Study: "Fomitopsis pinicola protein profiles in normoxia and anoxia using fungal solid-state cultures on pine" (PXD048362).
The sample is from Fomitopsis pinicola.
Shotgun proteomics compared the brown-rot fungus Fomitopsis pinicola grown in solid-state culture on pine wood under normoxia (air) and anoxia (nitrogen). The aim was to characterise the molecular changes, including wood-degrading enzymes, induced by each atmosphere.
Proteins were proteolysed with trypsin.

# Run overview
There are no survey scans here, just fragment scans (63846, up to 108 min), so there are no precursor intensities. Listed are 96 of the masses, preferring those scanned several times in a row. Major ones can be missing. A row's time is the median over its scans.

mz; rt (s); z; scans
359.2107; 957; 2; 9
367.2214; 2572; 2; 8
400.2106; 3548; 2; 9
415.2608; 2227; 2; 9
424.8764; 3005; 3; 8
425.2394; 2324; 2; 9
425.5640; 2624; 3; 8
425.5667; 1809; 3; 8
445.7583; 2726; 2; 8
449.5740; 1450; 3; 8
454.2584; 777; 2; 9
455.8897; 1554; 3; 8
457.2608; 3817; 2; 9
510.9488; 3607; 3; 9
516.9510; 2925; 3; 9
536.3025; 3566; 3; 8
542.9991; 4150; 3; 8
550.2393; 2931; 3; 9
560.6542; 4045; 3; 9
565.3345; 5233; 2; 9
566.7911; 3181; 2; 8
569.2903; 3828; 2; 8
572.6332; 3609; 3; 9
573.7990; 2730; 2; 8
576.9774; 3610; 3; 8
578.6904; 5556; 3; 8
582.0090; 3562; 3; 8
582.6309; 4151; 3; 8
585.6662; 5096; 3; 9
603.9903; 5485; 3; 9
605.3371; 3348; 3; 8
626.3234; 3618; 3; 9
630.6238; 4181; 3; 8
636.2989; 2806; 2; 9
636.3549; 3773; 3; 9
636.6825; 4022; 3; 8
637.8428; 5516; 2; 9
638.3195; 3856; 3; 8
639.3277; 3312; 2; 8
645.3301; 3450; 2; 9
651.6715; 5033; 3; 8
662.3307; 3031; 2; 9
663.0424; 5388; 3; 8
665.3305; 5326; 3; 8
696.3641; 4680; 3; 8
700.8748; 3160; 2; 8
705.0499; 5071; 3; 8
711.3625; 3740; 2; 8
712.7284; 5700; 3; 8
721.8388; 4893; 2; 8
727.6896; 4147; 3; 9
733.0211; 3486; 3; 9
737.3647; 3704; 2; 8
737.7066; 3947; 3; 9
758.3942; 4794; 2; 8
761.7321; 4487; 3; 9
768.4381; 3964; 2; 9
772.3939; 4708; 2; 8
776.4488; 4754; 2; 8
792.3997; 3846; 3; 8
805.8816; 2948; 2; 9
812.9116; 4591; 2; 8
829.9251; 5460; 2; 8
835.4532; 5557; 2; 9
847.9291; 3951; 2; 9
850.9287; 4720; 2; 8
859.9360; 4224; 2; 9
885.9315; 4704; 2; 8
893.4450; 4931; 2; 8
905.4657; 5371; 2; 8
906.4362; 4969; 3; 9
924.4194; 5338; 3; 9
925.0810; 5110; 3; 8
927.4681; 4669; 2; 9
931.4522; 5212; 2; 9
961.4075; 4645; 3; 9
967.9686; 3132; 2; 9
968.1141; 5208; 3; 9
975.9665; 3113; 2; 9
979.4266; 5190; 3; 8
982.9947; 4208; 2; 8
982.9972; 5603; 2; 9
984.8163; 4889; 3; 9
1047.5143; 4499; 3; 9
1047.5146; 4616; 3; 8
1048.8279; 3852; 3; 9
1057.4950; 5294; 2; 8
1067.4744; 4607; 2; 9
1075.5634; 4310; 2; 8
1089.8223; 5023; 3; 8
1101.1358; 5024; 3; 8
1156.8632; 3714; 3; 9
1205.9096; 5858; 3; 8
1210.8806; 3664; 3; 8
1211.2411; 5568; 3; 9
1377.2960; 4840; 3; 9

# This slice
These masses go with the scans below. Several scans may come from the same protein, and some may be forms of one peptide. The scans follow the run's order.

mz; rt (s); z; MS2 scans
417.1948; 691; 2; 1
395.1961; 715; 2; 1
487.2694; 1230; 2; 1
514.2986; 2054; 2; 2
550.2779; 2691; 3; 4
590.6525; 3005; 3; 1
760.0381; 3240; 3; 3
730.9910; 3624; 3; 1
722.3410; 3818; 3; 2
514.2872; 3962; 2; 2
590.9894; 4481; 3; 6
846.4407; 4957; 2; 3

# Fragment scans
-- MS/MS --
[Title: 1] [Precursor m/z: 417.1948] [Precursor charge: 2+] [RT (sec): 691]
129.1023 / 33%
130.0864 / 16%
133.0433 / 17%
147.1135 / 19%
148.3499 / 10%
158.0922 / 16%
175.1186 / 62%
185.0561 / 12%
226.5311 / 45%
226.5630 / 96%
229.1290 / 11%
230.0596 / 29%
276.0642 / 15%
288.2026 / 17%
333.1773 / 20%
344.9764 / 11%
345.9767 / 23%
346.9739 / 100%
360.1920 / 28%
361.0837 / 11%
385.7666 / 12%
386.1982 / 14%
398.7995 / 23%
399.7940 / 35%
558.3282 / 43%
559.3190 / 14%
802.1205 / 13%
Top candidate: C[Carbamidomethyl]DPKEGK - fairly high, 85%
Fragment ions: y5 at 558.3282 | y1-18 at 129.1023 | y3 at 333.1773 | y1 at 147.1135 | a1 at 133.0433 | y1-17 at 130.0864 | b2 at 276.0642

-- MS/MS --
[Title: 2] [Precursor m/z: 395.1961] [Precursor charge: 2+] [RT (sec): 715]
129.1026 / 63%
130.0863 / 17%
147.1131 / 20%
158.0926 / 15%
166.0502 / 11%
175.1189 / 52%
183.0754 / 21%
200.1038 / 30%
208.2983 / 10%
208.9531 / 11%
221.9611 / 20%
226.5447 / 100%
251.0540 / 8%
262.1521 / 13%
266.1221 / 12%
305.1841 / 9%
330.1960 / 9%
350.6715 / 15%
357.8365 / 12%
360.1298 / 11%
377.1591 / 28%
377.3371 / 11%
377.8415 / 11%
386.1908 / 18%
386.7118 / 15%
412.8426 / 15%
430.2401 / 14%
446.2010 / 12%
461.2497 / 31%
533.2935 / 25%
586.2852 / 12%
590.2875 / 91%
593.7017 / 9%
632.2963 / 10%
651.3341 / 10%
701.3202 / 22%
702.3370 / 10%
Top candidate: AQEAQSR - low, 50%
Fragment ions: y5 at 590.2875 | y1 at 175.1189 | y4 at 461.2497 | b2 at 200.1038 | y6-17 at 701.3202 | b2-17 at 183.0754 | precursor-18^2+ at 386.1908 | y1-17 at 158.0926 | y6-18^2+ at 350.6715 | y2 at 262.1521

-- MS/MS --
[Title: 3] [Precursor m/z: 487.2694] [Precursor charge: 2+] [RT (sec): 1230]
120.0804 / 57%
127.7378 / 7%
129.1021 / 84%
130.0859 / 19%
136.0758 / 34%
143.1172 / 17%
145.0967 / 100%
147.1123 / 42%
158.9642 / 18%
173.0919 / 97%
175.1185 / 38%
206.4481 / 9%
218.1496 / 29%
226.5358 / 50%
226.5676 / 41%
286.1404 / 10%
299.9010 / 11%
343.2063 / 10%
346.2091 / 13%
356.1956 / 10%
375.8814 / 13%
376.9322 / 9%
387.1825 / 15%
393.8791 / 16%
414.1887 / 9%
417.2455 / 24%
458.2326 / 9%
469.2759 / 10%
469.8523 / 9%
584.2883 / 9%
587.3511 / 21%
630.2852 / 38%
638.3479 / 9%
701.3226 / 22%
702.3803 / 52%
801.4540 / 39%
Top candidate: TAVDVAAGAAK - high, 99%
Fragment ions: a2 at 145.0967 | b2 at 173.0919 | y1-18 at 129.1021 | y8 at 702.3803 | y1 at 147.1123 | y9 at 801.4540 | y2 at 218.1496 | y5 at 417.2455 | y7 at 587.3511 | y1-17 at 130.0859 | b4 at 387.1825 | y4 at 346.2091 | internal AVD at 286.1404

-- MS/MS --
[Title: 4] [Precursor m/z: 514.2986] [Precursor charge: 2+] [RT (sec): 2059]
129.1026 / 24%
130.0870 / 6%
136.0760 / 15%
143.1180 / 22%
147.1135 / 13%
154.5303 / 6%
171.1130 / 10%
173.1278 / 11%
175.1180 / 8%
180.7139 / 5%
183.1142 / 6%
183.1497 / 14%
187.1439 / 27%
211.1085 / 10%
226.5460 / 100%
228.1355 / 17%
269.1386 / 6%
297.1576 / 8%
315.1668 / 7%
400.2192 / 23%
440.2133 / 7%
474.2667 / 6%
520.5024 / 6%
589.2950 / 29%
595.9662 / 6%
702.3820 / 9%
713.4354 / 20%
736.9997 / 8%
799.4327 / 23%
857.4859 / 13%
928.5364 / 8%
Top candidate: VAGSPTINLR - high, 99%
Fragment ions: a2 at 143.1180 | y6 at 713.4354 | b3 at 228.1355 | y8 at 857.4859 | b2 at 171.1130 | y9 at 928.5364 | y1 at 175.1180 | b4-18 at 297.1576 | b4 at 315.1668

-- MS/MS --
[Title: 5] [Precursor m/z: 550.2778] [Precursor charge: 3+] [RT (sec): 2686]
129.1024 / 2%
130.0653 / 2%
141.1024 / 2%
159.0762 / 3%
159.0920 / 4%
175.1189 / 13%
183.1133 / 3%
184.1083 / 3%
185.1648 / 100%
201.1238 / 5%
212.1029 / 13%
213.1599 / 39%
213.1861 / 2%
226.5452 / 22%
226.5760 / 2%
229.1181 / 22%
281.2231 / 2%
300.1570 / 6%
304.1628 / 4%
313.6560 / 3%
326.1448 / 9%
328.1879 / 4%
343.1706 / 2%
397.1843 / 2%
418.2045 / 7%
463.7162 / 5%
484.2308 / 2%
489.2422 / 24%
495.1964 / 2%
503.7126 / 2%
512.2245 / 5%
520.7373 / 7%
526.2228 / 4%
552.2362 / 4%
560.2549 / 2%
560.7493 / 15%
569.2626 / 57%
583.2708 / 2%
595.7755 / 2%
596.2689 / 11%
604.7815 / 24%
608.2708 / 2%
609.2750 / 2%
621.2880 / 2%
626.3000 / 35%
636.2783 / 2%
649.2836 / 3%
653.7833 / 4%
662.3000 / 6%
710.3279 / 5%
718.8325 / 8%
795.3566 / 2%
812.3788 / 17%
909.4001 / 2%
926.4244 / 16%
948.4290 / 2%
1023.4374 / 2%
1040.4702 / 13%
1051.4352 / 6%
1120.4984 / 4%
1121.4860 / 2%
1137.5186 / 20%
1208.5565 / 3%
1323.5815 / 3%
Top candidate: LVDLAEDSGSMDRIK - fairly high, 85%
Fragment ions: a2 at 185.1648 | y10^2+ at 569.2626 | b2 at 213.1599 | y11^2+ at 604.7815 | internal DL at 229.1181 | y10 at 1137.5186 | y10-17^2+ at 560.7493 | y11-17^2+ at 596.2689 | y13^2+ at 718.8325 | internal DLA at 300.1570 | internal DL-28 at 201.1238 | y13-17^2+ at 710.3279 | y10-17 at 1120.4984 | b3 at 328.1879 | y11 at 1208.5565 | y10-18^2+ at 560.2549 | y11-18^2+ at 595.7755 | y1-18 at 129.1024

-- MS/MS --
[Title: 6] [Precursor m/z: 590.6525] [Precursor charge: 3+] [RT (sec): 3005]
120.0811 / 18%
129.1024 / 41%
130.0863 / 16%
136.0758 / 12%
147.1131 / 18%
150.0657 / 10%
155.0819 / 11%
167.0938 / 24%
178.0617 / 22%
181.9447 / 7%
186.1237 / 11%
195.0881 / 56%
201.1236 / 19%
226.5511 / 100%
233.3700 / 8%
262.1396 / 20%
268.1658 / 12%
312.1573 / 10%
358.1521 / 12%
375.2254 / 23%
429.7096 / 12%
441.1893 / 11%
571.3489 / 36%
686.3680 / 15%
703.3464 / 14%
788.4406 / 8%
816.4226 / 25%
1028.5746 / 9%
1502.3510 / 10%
Top candidate: GHYTVGKDLIDPVLDK - high, 99%
Fragment ions: b2 at 195.0881 | y1-18 at 129.1024 | y5 at 571.3489 | a2 at 167.0938 | y3 at 375.2254 | y2 at 262.1396 | internal TV at 201.1236 | y1 at 147.1131 | y1-17 at 130.0863 | y6 at 686.3680 | b8^2+ at 429.7096 | Imm-Y at 136.0758 | b3 at 358.1521 | internal GK at 186.1237 | b4-18 at 441.1893 | internal DPV at 312.1573 | y14^2+ at 788.4406

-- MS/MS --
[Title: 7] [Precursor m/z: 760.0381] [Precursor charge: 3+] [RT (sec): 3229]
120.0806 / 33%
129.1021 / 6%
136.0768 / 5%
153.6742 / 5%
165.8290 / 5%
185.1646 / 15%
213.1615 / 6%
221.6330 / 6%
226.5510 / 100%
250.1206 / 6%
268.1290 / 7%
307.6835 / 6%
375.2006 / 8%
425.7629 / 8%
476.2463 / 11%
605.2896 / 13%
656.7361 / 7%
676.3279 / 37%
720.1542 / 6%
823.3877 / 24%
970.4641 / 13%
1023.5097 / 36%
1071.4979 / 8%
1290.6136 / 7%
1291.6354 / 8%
Top candidate: LVNGPKPDSDPSTFFAETGNGK - fairly high, 90%
Fragment ions: y7 at 676.3279 | b10 at 1023.5097 | Imm-F at 120.0806 | y8 at 823.3877 | a2 at 185.1646 | y9 at 970.4641 | y6 at 605.2896 | y5 at 476.2463 | y4 at 375.2006 | b2 at 213.1615 | y1-18 at 129.1021

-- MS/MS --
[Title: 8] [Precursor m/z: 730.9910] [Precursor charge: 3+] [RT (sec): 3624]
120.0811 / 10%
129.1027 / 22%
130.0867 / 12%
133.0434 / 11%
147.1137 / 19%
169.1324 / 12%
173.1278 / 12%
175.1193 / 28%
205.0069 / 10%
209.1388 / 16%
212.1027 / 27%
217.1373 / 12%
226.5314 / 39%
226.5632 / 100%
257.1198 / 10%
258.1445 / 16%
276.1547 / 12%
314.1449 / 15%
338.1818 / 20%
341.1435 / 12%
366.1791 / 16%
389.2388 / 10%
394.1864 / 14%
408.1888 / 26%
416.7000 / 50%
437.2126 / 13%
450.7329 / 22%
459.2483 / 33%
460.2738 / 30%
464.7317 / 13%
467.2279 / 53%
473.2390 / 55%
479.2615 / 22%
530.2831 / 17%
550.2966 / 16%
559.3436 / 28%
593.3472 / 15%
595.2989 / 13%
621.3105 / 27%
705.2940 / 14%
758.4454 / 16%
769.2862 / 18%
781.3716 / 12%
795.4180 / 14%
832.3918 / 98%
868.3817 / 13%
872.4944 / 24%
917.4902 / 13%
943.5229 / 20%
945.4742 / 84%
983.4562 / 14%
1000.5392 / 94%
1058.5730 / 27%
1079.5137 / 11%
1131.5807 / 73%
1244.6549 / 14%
Top candidate: no confident match
Some peaks fit a peptide that may have been co-isolated: SIHEPGPNIIMGANAQVALEK, charge 3, m/z 730.38; its peaks: y1 at 147.1137 | y2 at 276.1547 | b3 at 338.1818 | y3 at 389.2388 | y4 at 460.2738 | b4 at 467.2279 | y5 at 559.3436 | y7 at 758.4454 | b8 at 832.3918 | y9 at 943.5229 | b9 at 945.4742 | y10 at 1000.5392 | y11 at 1131.5807

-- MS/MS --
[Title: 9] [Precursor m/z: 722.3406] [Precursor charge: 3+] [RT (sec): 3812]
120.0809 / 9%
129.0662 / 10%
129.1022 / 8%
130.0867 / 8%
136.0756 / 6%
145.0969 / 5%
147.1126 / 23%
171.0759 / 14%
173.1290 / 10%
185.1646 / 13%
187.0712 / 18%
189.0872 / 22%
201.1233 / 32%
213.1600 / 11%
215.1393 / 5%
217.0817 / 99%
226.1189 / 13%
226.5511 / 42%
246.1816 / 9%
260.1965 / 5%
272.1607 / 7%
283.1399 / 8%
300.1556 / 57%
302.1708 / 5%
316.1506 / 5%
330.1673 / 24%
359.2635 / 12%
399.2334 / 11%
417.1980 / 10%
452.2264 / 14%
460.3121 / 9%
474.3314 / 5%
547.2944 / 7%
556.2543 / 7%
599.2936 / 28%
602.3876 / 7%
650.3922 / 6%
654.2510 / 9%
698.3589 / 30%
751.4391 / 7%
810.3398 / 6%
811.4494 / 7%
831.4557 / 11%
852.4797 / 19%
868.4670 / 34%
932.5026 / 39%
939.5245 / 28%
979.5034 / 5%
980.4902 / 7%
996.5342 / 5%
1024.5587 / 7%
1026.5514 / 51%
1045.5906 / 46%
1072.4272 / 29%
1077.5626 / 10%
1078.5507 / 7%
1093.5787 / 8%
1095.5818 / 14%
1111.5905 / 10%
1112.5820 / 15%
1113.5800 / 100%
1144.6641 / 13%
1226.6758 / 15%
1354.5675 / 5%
Top candidate: FDGVHGNETDPQGIVFGYGR - fairly high, 90%
Fragment ions: y5^2+ at 300.1556 | y8 at 868.4670 | y6 at 698.3589 | b10 at 1072.4272 | y5 at 599.2936 | y4 at 452.2264 | Imm-F at 120.0809 | internal PQG at 283.1399 | y10 at 1093.5787 | y7 at 811.4494 | y10^2+ at 547.2944 | b5 at 556.2543 | Imm-Y at 136.0756 | y9 at 996.5342 | b13 at 1354.5675 | y9-17 at 979.5034
Apparently also in the isolation window: GELVITNDGATILK, charge 2, m/z 722.41; its peaks: y1 at 147.1126 | b2 at 187.0712 | y2 at 260.1965 | y4 at 474.3314 | y6 at 602.3876 | y8 at 831.4557 | y9 at 932.5026 | y10 at 1045.5906 | y11 at 1144.6641

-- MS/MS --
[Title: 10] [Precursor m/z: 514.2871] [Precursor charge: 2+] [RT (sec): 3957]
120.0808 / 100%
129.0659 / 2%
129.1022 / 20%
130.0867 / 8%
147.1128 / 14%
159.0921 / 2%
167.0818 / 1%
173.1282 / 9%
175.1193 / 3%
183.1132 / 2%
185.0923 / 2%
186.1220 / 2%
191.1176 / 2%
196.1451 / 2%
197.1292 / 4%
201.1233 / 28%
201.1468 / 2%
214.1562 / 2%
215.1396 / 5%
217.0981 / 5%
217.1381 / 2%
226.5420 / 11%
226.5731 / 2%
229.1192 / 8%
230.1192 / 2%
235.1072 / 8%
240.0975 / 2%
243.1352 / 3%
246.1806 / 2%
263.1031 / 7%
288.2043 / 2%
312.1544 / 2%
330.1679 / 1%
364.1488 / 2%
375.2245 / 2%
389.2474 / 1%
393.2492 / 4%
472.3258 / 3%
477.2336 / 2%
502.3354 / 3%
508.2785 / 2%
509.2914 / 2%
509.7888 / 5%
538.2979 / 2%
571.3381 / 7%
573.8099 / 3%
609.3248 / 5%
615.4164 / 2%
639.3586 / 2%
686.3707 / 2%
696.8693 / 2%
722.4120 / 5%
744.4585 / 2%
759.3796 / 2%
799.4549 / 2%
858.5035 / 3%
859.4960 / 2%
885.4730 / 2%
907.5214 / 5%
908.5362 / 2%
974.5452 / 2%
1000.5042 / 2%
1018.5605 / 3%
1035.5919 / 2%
Relative to scan 6, this peptide measures about 742.38 Da lighter. The peaks in common include scan 6's y1, y3, y5 and y6.
Top candidate: DLIDPVLDK - fairly high, 85%
Fragment ions: a2 at 201.1233 | y1-18 at 129.1022 | y1 at 147.1128 | b2 at 229.1192 | y1-17 at 130.0867 | y5 at 571.3381 | internal DPV at 312.1544 | y3 at 375.2245 | y6 at 686.3707 | y7 at 799.4549
Apparently also in the isolation window: FDLEQGKITDFVK, charge 3, m/z 513.94; its peaks: y2 at 246.1806 | b2 at 263.1031 | y3 at 393.2492 | y4 at 508.2785 | y5 at 609.3248 | y6 at 722.4120 | y8 at 907.5214

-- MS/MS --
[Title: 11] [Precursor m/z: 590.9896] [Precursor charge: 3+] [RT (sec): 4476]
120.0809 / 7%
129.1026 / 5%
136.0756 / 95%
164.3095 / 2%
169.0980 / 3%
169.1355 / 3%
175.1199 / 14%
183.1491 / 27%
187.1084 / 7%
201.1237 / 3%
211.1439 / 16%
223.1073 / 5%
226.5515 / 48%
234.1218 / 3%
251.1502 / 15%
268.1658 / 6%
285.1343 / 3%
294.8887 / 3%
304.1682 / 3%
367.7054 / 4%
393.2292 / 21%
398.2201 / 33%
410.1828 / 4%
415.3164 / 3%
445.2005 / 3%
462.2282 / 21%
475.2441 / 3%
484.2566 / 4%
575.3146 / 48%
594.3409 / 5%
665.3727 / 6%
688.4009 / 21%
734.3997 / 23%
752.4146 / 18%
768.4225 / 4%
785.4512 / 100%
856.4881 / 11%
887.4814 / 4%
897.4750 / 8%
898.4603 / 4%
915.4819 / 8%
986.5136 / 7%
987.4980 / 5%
Top candidate: IHFPVASYAPLLSAER - high, 99%
Fragment ions: y7 at 785.4512 | Imm-Y at 136.0756 | y5 at 575.3146 | b3 at 398.2201 | internal PL-28 at 183.1491 | b14^2+ at 734.3997 | y7^2+ at 393.2292 | y4 at 462.2282 | y6 at 688.4009 | b7 at 752.4146 | internal PL at 211.1439 | b2 at 251.1502 | y1 at 175.1199 | y8 at 856.4881 | b8 at 915.4819 | b8-18 at 897.4750 | Imm-F at 120.0809 | b9 at 986.5136 | b6 at 665.3727 | internal PVA at 268.1658 | y4-17^2+ at 223.1073 | b5 at 594.3409 | y7-17 at 768.4225 | b7-18^2+ at 367.7054 | a8 at 887.4814 | y4-17 at 445.2005 | internal LS at 201.1237 | internal HF at 285.1343 | internal AP at 169.0980

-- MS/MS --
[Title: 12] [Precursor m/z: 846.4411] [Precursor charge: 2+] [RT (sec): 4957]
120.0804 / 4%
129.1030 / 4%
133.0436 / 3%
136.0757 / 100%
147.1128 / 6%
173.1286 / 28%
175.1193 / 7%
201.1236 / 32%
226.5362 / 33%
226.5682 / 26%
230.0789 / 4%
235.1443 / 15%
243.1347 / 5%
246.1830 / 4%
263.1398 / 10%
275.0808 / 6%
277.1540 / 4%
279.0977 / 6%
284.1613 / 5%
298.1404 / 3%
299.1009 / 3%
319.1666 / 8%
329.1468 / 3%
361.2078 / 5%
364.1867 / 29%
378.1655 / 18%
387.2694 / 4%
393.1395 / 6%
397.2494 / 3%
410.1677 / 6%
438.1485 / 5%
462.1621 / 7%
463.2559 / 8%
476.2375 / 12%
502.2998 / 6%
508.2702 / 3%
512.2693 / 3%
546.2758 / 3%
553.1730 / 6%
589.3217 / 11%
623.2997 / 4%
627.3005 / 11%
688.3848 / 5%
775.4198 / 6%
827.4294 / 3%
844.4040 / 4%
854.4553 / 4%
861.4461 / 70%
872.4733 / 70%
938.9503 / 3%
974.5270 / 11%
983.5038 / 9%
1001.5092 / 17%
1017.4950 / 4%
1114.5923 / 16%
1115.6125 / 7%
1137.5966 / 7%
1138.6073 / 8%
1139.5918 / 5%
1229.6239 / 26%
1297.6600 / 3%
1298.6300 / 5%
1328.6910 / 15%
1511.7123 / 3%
Top candidate: SLYVDLEPSVIDDVK - high, 99%
Fragment ions: Imm-Y at 136.0757 | y8 at 872.4733 | b2 at 201.1236 | b3 at 364.1867 | a2 at 173.1286 | y11 at 1229.6239 | internal YVD at 378.1655 | y9 at 1001.5092 | y10 at 1114.5923 | internal YV-28 at 235.1443 | y12 at 1328.6910 | y4 at 476.2375 | y5 at 589.3217 | internal PSVIDD at 627.3005 | internal YV at 263.1398 | y9-18 at 983.5038 | b4 at 463.2559 | y1 at 147.1128 | y7 at 775.4198 | internal LE at 243.1347 | internal PSV at 284.1613 | y3 at 361.2078 | y6 at 688.3848 | y8-18 at 854.4553 | internal LY at 277.1540 | y1-18 at 129.1030 | y2 at 246.1830 | internal PSVID at 512.2693
Apparently also in the isolation window: YDNC[Carbamidomethyl]YIPFDDVIR, charge 2, m/z 845.38; its peaks: y1 at 175.1193 | b2 at 279.0977 | y3 at 387.2694 | b3 at 393.1395 | y4 at 502.2998 | b4 at 553.1730 | y7 at 861.4461 | y8 at 974.5270 | y9 at 1137.5966

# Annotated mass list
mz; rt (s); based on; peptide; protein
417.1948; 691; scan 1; C[Carbamidomethyl]DPKEGK; Tubulin alpha chain (S8FZN2)
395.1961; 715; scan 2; AQEAQSR (uncertain); Uncharacterized protein (S8DUL2), if the peptide is right
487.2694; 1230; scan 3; TAVDVAAGAAK; Uncharacterized protein (S8DUL2)
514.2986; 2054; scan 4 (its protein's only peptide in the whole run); VAGSPTINLR; Actin-crosslinking protein (A0A165PFD8) (rests on one peptide)
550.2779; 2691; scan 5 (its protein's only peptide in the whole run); LVDLAEDSGSMDRIK; mRNA 3'-end-processing protein RNA14 (A0A165UAC5) (rests on one peptide)
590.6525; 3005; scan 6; GHYTVGKDLIDPVLDK; Tubulin alpha chain (S8FZN2)
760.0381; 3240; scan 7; LVNGPKPDSDPSTFFAETGNGK; Tubulin alpha chain (S8FZN2)
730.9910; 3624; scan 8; unknown; -
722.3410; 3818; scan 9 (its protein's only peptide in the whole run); FDGVHGNETDPQGIVFGYGR; Cytochrome P450 (S8FEV2) (rests on one peptide)
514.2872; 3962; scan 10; DLIDPVLDK; Tubulin alpha chain (S8FZN2)
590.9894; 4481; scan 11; IHFPVASYAPLLSAER; Tubulin alpha chain (S8FZN2)
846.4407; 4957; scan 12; SLYVDLEPSVIDDVK; Tubulin alpha chain (S8FZN2)

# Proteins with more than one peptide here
- Scans 1, 6, 7, 10, 11 and 12: 6 peptides of Tubulin alpha chain (FOMPIDRAFT_1022222, S8FZN2, Fomitopsis schrenkii). These scans cover residues 36-57, 62-76, 103-118, 262-277 and 302-308 of its 446 residues.